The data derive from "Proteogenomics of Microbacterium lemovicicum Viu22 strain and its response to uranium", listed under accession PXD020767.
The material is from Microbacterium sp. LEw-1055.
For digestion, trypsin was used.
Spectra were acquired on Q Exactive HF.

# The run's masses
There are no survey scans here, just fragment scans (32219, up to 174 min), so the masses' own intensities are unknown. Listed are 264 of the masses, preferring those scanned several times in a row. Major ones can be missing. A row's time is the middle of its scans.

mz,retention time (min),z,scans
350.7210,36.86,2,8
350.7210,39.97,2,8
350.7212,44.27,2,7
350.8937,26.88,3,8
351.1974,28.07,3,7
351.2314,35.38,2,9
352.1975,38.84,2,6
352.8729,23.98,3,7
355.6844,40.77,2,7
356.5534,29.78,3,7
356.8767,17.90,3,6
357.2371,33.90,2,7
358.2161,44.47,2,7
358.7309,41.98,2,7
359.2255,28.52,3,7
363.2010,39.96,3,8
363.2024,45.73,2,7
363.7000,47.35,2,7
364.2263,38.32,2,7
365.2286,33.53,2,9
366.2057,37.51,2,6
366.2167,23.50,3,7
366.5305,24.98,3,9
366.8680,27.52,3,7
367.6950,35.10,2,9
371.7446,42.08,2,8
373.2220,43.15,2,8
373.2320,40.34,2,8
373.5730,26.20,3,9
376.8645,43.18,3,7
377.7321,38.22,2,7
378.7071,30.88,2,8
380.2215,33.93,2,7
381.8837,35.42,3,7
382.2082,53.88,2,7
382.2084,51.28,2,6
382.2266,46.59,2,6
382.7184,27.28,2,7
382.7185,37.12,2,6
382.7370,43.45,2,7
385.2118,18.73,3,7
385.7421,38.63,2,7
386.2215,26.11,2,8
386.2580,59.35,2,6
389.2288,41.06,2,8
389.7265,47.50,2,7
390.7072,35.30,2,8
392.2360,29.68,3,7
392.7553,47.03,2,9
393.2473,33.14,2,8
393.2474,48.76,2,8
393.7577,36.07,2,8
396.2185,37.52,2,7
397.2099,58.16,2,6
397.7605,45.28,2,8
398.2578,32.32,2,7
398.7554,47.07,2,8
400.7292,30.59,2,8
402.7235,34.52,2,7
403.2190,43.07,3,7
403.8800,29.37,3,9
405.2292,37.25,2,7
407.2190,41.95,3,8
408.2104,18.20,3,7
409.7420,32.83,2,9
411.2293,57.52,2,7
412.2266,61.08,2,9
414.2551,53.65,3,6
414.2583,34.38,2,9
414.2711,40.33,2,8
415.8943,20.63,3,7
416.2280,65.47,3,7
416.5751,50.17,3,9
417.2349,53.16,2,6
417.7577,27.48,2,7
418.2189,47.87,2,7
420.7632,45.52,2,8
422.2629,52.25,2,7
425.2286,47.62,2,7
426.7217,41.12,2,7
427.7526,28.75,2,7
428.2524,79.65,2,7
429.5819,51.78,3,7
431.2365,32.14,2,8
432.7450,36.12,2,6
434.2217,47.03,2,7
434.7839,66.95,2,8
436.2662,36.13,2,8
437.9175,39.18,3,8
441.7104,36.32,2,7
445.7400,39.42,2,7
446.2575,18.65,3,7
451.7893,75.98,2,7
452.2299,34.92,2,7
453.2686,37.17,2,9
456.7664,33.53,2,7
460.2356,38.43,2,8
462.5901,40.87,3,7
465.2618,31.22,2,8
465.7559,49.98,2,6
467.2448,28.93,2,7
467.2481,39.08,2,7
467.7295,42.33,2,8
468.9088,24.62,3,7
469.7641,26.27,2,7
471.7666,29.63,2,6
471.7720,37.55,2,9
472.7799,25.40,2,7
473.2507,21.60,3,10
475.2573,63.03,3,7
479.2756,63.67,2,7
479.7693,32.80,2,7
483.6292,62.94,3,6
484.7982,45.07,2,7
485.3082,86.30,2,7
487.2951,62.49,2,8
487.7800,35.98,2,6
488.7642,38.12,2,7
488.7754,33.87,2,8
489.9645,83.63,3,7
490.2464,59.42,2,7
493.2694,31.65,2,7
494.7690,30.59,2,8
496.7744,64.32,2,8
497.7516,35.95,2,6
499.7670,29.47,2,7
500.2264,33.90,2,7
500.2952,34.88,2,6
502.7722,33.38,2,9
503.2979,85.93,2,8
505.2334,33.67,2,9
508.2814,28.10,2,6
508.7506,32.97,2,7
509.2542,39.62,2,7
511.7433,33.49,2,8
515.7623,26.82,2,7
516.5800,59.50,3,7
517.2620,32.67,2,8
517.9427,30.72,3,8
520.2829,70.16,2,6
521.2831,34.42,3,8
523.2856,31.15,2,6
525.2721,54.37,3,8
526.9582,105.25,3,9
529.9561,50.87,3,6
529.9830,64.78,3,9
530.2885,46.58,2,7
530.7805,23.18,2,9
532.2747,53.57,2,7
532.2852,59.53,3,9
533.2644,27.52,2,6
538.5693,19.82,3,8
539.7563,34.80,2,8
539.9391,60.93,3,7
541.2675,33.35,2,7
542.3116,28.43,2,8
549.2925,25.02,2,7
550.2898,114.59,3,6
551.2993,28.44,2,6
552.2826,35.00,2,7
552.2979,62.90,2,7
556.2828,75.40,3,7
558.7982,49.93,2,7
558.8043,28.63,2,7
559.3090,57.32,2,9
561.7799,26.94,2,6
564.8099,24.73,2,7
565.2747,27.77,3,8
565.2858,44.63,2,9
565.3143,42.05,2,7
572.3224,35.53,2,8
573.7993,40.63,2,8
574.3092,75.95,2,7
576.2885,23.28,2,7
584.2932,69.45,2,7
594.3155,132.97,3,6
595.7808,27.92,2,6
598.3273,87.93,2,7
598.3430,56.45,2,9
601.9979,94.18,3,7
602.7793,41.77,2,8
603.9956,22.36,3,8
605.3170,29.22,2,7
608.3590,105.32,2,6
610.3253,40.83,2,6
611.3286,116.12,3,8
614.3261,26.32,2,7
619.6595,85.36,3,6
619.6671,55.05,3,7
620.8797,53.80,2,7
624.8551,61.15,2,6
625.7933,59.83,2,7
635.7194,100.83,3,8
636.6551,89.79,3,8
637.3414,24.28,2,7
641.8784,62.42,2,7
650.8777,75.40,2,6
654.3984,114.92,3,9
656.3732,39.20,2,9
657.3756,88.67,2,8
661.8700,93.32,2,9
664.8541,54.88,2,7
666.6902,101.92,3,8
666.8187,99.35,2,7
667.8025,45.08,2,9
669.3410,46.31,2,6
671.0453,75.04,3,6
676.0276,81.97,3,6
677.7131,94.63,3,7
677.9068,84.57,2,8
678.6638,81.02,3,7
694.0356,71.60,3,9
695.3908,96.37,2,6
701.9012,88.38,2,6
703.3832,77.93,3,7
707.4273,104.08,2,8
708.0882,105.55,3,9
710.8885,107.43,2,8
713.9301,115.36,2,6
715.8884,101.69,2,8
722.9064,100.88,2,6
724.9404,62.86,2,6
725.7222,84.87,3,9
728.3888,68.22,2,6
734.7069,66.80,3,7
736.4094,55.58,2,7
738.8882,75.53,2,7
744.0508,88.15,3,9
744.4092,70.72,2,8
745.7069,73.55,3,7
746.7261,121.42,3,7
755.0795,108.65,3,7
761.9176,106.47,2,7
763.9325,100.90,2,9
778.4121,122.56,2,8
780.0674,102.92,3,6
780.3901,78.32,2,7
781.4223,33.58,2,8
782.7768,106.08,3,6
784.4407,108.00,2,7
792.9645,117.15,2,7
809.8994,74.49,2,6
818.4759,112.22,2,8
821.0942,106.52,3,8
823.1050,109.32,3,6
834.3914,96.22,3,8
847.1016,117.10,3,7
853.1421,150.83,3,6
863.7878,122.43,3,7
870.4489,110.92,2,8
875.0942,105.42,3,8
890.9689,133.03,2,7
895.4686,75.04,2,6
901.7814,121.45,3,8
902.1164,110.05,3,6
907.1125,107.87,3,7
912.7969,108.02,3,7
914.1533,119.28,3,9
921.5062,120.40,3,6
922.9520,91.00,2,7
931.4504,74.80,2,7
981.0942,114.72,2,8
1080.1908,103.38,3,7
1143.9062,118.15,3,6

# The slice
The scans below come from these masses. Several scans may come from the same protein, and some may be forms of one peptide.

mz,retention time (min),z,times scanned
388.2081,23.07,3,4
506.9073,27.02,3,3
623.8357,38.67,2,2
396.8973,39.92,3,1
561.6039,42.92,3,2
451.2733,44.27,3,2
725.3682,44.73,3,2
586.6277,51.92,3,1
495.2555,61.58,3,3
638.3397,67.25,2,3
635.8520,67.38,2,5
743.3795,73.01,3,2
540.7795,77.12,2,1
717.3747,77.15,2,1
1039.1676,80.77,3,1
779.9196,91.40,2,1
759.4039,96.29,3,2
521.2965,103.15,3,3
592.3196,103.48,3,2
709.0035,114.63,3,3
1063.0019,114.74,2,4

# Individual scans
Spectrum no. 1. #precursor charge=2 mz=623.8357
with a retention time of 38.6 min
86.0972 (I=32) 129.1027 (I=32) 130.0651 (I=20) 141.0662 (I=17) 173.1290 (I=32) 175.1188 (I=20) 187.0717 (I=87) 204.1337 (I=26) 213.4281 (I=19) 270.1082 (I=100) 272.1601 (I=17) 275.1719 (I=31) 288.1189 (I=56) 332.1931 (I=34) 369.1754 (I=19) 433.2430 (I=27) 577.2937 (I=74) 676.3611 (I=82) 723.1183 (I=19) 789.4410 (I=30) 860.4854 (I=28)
Peaks accounted for: 86.10 = imm. L/I; 129.10 = y1-H2O; 187.07 = b2; 204.13 = y2; 270.11 = b3-H2O; 272.16 = int TVA; 275.17 = y3; 288.12 = b3; 332.19 = y4; 369.18 = b4-H2O; 433.24 = y5; 577.29 = y7; 676.36 = y8; 789.44 = y9; 860.49 = y10
Candidate: GETVAIVGSTGAGK
Conf.: 99%
Protein: Multidrug ABC transporter ATP-binding protein (MTE01_27480, A0A4Y3QQ55, Microbacterium testaceum)

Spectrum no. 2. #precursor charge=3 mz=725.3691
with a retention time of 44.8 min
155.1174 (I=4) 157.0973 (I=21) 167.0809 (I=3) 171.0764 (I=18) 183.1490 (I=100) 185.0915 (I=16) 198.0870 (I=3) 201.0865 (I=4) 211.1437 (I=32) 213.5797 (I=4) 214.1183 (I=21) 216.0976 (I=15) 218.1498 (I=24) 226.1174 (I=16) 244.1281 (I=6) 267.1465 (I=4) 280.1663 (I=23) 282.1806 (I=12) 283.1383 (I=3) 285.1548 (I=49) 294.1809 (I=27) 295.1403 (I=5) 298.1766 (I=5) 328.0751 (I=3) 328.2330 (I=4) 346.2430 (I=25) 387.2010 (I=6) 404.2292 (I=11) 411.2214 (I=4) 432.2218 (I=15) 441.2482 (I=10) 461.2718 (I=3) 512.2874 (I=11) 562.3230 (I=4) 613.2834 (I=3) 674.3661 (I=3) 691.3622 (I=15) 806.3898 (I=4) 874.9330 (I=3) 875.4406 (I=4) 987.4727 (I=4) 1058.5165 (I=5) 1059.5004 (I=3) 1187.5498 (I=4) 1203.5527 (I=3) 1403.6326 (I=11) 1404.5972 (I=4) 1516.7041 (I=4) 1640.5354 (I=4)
Peaks accounted for: 198.09 = b3-H2O; 216.10 = b3; 218.15 = y2; 295.14 = b4-H2O; 328.23 = y3-H2O; 346.24 = y3; 461.27 = y4; 562.32 = y5; 691.36 = y6; 806.39 = y7; 874.93 = y16^2; 875.44 = y16^2 M+1
Candidate: GASPIAESDGRITIDETDKAK
Conf.: 90%

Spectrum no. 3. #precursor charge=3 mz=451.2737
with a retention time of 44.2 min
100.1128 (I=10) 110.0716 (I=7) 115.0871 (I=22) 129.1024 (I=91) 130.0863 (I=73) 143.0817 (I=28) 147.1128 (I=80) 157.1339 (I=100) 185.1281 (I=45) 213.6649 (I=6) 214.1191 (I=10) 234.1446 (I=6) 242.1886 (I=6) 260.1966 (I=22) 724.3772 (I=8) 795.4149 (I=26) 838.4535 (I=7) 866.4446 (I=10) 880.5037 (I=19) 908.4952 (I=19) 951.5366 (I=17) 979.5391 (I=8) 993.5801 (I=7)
Peaks accounted for: 115.09 = int AA-CO; 129.10 = y1-H2O; 130.09 = y1-NH3; 143.08 = int AA; 147.11 = y1; 157.13 = a2; 185.13 = b2; 214.12 = int AAA; 242.19 = y2-H2O; 260.20 = y2; 880.50 = a9; 908.50 = b9; 951.54 = a10; 979.54 = b10
Candidate: LAAAVDRPNALIK
Conf.: 90%

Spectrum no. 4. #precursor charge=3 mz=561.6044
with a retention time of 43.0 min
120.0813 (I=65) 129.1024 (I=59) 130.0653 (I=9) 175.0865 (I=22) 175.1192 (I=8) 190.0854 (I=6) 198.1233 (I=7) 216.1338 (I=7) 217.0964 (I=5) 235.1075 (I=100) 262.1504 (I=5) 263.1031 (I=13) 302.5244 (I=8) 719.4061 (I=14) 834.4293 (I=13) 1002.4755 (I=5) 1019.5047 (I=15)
Peaks accounted for: 120.08 = imm. F; 175.12 = y1; 198.12 = int SK-H2O; 216.13 = int SK; 235.11 = a2; 262.15 = y2; 263.10 = b2; 719.41 = y7; 834.43 = y8; 1002.48 = y10-NH3; 1019.50 = y10
Candidate: DFADSKGQDGTSLVSR
Conf.: 90%

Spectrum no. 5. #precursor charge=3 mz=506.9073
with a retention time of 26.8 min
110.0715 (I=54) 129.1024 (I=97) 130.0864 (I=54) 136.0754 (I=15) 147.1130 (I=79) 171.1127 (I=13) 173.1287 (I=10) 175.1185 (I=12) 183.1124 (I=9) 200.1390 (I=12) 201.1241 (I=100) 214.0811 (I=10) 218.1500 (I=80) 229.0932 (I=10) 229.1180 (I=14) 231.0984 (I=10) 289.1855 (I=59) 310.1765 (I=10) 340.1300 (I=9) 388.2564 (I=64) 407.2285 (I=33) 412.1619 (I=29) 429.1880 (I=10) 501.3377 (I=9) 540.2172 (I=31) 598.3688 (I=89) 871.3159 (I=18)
Peaks accounted for: 110.07 = imm. H; 129.10 = y1-H2O; 130.09 = y1-NH3; 136.08 = imm. Y; 147.11 = y1; 171.11 = int VA; 200.14 = y2-H2O; 201.12 = y2-NH3; 218.15 = y2; 289.19 = y3; 388.26 = y4; 412.16 = b3-H2O; 429.19 = int YHQ; 501.34 = y5; 540.22 = b4-H2O; 871.32 = b7-H2O
Candidate: EYHQESDEIVAAK
Conf.: 90%

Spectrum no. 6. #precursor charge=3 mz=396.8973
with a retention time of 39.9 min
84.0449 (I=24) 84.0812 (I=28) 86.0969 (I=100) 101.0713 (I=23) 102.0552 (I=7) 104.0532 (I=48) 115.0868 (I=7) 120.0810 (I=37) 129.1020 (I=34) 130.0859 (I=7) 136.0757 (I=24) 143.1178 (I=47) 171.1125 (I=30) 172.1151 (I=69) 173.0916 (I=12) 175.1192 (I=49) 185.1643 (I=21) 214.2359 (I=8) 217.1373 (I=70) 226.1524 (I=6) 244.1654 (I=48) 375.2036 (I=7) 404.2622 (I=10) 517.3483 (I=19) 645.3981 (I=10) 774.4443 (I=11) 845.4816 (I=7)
Peaks accounted for: 84.04 = imm. E-H2O; 84.08 = imm. K-NH3; 86.10 = imm. L/I; 101.07 = imm. Q; 102.06 = imm. E; 104.05 = imm. M; 143.12 = int VA-CO; 171.11 = int VA; 175.12 = y1; 217.14 = a2; 404.26 = y3; 517.35 = y4; 645.40 = y5; 774.44 = y6; 845.48 = y7
Candidate: MIVAEQLTKR
Conf.: 99%

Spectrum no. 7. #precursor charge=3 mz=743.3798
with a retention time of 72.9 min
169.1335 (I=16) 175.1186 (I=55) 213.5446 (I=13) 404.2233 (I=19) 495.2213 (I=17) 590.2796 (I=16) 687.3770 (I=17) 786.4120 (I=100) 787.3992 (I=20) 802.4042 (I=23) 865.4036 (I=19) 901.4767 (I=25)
Peaks accounted for: 175.12 = y1; 404.22 = y4; 495.22 = b4; 590.28 = y6; 786.41 = y8; 802.40 = y16-NH3^2; 865.40 = b8
Candidate: VEEHLAGELTVTYPVADAASR
Conf.: 90%

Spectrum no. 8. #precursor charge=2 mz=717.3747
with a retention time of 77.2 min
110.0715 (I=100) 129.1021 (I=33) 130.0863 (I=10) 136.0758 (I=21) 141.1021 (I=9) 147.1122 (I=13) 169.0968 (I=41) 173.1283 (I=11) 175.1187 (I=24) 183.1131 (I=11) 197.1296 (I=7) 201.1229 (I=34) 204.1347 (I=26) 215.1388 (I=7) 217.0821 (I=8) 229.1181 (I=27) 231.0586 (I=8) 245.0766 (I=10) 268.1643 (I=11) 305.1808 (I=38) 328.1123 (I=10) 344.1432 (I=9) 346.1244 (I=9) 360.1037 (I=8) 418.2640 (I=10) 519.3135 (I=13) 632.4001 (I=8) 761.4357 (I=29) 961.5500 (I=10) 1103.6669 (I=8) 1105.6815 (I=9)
Peaks accounted for: 129.10 = y1-H2O; 130.09 = y1-NH3; 147.11 = y1; 201.12 = a2; 204.13 = y2; 229.12 = b2; 305.18 = y3; 328.11 = int DET-H2O; 344.14 = b3; 346.12 = int DET; 360.10 = int DDE; 418.26 = y4; 519.31 = y5; 632.40 = y6; 761.44 = y7; 961.55 = y9
Candidate: IDDETVELTLTGK
Conf.: 99%

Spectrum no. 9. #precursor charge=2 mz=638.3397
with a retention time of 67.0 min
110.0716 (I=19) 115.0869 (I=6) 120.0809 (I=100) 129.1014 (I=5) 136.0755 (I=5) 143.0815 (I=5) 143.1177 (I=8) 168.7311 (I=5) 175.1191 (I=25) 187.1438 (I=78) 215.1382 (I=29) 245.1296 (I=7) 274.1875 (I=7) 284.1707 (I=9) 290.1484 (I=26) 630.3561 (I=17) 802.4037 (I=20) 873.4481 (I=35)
Peaks accounted for: 115.09 = a2; 120.08 = imm. F; 143.08 = b2; 175.12 = y1; 290.15 = b3; 630.36 = y6; 802.40 = y8; 873.45 = y9
Candidate: AAFLAGDAELAAR
Conf.: 99%

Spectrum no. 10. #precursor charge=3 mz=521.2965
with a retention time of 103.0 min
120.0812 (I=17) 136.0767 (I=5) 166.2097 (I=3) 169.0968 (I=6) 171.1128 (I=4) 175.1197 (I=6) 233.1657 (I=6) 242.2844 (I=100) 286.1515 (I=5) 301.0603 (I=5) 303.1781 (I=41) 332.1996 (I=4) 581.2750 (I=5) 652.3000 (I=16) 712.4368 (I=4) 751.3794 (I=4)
Peaks accounted for: 120.08 = imm. F; 136.08 = imm. Y; 169.10 = int PA; 171.11 = int AV; 175.12 = y1; 233.17 = a2; 286.15 = y2-NH3; 303.18 = y2; 332.20 = b3; 581.28 = y4; 652.30 = y5; 712.44 = b7; 751.38 = y6
Candidate: LFAVLPAVVAYDQR
Conf.: 99%

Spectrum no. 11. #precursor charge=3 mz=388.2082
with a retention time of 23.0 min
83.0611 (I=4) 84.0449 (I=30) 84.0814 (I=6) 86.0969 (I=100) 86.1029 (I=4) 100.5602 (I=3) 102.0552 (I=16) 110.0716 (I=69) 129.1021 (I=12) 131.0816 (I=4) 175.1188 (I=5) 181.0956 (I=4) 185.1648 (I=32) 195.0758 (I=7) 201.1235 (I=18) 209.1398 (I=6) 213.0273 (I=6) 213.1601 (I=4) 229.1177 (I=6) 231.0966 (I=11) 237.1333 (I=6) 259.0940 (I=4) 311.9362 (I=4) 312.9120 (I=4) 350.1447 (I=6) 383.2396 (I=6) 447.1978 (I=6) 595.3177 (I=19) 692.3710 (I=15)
Peaks accounted for: 84.04 = imm. E-H2O; 84.08 = imm. K-NH3; 86.10 = imm. L/I; 102.06 = imm. E; 110.07 = imm. H; 129.10 = y1-H2O; 185.16 = a2; 201.12 = int VE-CO; 209.14 = int HV-CO; 213.16 = b2; 229.12 = int VE; 231.10 = int EE-CO; 237.13 = int HV; 259.09 = int EE; 350.14 = int PDH; 383.24 = y3; 447.20 = int PPDH; 595.32 = y5; 692.37 = y6
Candidate: LVEEPPDHVK
Conf.: 90%

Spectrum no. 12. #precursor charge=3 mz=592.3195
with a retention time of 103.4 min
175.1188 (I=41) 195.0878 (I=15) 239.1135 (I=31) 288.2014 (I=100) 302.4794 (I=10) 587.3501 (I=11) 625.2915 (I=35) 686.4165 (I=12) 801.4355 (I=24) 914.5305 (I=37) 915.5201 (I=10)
Peaks accounted for: 175.12 = y1; 239.11 = b2; 288.20 = y2; 587.35 = y5; 625.29 = b6; 686.42 = y6; 801.44 = y7; 914.53 = y8
Candidate: THDSLAHVLDVIADLR
Conf.: 99%

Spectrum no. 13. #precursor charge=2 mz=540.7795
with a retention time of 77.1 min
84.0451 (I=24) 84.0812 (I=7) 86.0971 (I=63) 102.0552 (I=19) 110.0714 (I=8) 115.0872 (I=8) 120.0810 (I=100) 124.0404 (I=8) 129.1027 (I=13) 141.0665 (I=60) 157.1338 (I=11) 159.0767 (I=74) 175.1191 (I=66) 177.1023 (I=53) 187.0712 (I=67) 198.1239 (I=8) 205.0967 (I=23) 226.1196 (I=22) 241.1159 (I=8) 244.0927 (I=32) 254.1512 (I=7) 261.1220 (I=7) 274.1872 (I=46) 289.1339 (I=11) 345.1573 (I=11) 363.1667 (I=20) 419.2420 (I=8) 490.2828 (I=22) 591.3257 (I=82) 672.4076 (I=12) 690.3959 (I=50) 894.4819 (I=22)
Peaks accounted for: 84.05 = imm. E-H2O; 86.10 = imm. L/I; 102.06 = imm. E; 120.08 = imm. F; 159.08 = a2; 175.12 = y1; 177.10 = int GF-CO; 187.07 = b2; 205.10 = int GF; 244.09 = b3; 289.13 = y2-NH3; 419.24 = y3; 490.28 = y4; 591.33 = y5; 690.40 = y6; 894.48 = y8
Candidate: GEGFVTALMR
Conf.: 99%

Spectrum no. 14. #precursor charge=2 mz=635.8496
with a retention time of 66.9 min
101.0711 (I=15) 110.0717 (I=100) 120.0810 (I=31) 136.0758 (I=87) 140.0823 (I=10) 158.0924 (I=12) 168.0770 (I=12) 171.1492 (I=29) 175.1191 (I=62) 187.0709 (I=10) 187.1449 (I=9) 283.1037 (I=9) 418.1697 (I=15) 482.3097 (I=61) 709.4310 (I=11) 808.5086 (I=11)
Peaks accounted for: 101.07 = a1; 136.08 = imm. Y; 158.09 = a2; 168.08 = b2-H2O; 175.12 = y1; 283.10 = b4-NH3; 482.31 = y4; 709.43 = y6; 808.51 = y7
Candidate: QGGGYVNIPPLR
Conf.: 90%

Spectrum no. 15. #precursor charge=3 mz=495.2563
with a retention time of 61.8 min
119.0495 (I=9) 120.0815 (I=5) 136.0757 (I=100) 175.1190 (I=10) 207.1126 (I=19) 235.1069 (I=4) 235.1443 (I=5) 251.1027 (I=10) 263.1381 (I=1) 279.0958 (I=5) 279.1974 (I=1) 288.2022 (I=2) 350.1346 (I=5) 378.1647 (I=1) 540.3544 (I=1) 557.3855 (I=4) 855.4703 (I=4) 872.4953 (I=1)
Peaks accounted for: 136.08 = imm. Y; 175.12 = y1; 207.11 = a2; 235.11 = b2; 235.14 = int YV-CO; 251.10 = int DY-CO; 263.14 = int YV; 279.10 = int DY; 279.20 = y4^2; 288.20 = y2; 350.13 = b3; 378.16 = int DYV; 540.35 = y4-NH3; 557.39 = y4; 855.47 = y7-NH3; 872.50 = y7
Candidate: YADYVAEDIRIR
Conf.: 99%

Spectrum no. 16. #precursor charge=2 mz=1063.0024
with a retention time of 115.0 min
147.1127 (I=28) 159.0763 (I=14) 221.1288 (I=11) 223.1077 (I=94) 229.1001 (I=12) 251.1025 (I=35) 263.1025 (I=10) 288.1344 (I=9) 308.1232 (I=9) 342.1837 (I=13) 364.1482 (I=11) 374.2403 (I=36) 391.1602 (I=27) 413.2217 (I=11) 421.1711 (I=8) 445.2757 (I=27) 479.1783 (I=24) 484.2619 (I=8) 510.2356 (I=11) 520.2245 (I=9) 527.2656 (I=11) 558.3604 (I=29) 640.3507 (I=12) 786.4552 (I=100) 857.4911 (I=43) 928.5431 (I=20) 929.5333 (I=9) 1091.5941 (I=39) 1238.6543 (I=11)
Peaks accounted for: 147.11 = y1; 159.08 = int GT; 223.11 = a2; 229.10 = int PM; 251.10 = b2; 263.10 = int FD; 308.12 = b3; 342.18 = int PML; 364.15 = int TFD; 374.24 = y3; 391.16 = b4-H2O; 413.22 = int APML; 421.17 = int GTFD; 445.28 = y4; 479.18 = int TFDD; 527.27 = int PMLAN; 558.36 = y5; 640.35 = int PMLANL; 786.46 = y7; 857.49 = y8; 1091.59 = y10; 1238.65 = y11
Candidate: SYGTFDDTFYAAPMLANLK
Conf.: 99%

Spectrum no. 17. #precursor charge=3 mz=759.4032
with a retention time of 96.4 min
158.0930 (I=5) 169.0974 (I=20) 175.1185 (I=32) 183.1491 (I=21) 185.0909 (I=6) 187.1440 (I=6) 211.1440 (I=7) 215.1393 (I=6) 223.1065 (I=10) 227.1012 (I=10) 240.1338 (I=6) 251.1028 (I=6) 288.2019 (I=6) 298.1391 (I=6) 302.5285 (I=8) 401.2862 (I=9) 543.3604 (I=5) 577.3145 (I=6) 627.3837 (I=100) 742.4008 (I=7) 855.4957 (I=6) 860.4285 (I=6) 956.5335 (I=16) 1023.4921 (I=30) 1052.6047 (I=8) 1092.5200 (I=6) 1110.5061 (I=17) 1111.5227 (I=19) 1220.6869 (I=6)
Peaks accounted for: 158.09 = y1-NH3; 169.10 = int PA; 175.12 = y1; 183.15 = int PL-CO; 185.09 = int SP; 187.14 = int LT-CO; 211.14 = int PL; 215.14 = int LT; 223.11 = a2; 227.10 = int PE; 251.10 = b2; 288.20 = y2; 401.29 = y3; 577.31 = b5; 627.38 = y5; 742.40 = y6; 855.50 = y7; 956.53 = y8; 1023.49 = b9; 1052.60 = y9-NH3; 1092.52 = b10-H2O; 1110.51 = b10
Candidate: YSLGRYPADSPLTLDPELLR
Conf.: 99%

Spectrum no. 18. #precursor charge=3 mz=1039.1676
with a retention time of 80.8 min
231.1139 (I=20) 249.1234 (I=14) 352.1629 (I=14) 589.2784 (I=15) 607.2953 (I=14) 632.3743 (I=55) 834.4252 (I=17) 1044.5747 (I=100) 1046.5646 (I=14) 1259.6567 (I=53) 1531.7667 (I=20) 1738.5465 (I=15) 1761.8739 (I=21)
Peaks accounted for: 231.11 = int FT-H2O; 249.12 = int FT; 352.16 = b3; 607.30 = b6-H2O; 632.37 = y5; 834.43 = y7; 1044.57 = y9; 1259.66 = y12; 1531.77 = y15
Candidate: GFFTTAISESGQESAASNAGSAPISDSLREK
Conf.: 60%
Other contenders: something unlisted (40%)

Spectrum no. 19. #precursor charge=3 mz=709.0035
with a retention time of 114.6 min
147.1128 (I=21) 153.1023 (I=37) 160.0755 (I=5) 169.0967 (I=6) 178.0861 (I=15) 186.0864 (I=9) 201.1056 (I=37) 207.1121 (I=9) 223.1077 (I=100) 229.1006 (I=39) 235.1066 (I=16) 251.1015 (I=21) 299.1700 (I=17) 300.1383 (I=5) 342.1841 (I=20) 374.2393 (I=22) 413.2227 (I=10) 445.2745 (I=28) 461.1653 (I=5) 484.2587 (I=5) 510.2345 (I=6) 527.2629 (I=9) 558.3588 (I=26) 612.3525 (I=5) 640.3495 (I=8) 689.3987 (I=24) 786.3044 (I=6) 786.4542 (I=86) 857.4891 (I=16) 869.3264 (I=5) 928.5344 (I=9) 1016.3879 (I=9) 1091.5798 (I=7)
Same neutral mass as scan 16, at another charge and at about the same time. Shared peaks include scan 16's b2, y1, y3, y4, y5, y7, y8 and y10.
Peaks accounted for: 147.11 = y1; 169.10 = int AP; 186.09 = int AN; 201.11 = int PM-CO; 207.11 = int YA-CO; 223.11 = a2; 229.10 = int PM; 235.11 = int YA; 251.10 = b2; 299.17 = int LAN; 300.14 = int APM; 342.18 = int PML; 374.24 = y3; 413.22 = int APML; 445.27 = y4; 527.26 = int PMLAN; 558.36 = y5; 640.35 = int PMLANL; 689.40 = y6; 786.30 = b7; 786.45 = y7; 857.49 = y8; 869.33 = b8-H2O; 928.53 = y9; 1016.39 = b9-H2O; 1091.58 = y10
Candidate: SYGTFDDTFYAAPMLANLK
Conf.: 99%

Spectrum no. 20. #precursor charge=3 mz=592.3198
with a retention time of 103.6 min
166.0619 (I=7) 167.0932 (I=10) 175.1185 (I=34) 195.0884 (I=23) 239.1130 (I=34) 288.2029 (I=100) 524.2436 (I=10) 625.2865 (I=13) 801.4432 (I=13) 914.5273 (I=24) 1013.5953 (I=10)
Same precursor as scan 12 and at about the same time. Shared peaks include scan 12's b2, b6, y1, y2, y7 and y8.
Peaks accounted for: 175.12 = y1; 239.11 = b2; 288.20 = y2; 625.29 = b6; 801.44 = y7; 914.53 = y8; 1013.60 = y9
Candidate: THDSLAHVLDVIADLR
Conf.: 90%

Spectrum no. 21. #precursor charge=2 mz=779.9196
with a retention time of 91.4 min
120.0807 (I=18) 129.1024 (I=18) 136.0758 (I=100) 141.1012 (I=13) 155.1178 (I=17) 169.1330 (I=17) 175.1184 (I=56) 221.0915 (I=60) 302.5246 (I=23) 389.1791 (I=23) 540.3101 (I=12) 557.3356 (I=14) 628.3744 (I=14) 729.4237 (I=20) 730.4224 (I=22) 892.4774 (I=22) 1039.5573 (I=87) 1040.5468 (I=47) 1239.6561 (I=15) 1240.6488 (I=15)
Peaks accounted for: 120.08 = imm. F; 136.08 = imm. Y; 175.12 = y1; 221.09 = b2; 389.18 = b4-H2O; 540.31 = y5-NH3; 557.34 = y5; 628.37 = y6; 729.42 = y7; 892.48 = y8; 1039.56 = y9; 1239.66 = y11; 1240.65 = y11 M+1
Candidate: YGVSIFYTAPTAIR
Conf.: 99%

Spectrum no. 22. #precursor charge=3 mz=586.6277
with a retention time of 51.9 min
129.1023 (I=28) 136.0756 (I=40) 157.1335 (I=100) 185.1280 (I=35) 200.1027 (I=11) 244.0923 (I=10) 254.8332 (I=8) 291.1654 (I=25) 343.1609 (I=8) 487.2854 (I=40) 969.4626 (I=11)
Peaks accounted for: 129.10 = y1-H2O; 136.08 = imm. Y; 157.13 = a2; 185.13 = b2; 244.09 = int QD; 291.17 = y3; 343.16 = int VQD; 487.29 = y5; 969.46 = y9
Candidate: AIVQDYVDTHEPVGSK
Conf.: 90%

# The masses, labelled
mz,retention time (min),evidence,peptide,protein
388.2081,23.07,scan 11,LVEEPPDHVK,-
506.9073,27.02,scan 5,EYHQESDEIVAAK,-
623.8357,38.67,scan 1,GETVAIVGSTGAGK,Multidrug ABC transporter ATP-binding protein (A0A4Y3QQ55)
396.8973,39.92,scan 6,MIVAEQLTKR,-
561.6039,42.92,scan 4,DFADSKGQDGTSLVSR,-
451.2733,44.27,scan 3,LAAAVDRPNALIK,-
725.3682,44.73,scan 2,GASPIAESDGRITIDETDKAK,-
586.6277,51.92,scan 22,AIVQDYVDTHEPVGSK,-
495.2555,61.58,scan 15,YADYVAEDIRIR,-
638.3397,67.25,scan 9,AAFLAGDAELAAR,-
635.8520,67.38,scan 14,QGGGYVNIPPLR,-
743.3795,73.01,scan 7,VEEHLAGELTVTYPVADAASR,-
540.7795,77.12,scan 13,GEGFVTALMR,-
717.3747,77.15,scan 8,IDDETVELTLTGK,-
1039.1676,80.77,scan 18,GFFTTAISESGQESAASNAGSAPISDSLREK (uncertain),-
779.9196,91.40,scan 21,YGVSIFYTAPTAIR,-
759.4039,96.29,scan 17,YSLGRYPADSPLTLDPELLR,-
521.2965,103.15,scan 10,LFAVLPAVVAYDQR,-
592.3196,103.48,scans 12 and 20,THDSLAHVLDVIADLR,-
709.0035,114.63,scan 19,SYGTFDDTFYAAPMLANLK,-
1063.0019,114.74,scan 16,SYGTFDDTFYAAPMLANLK,-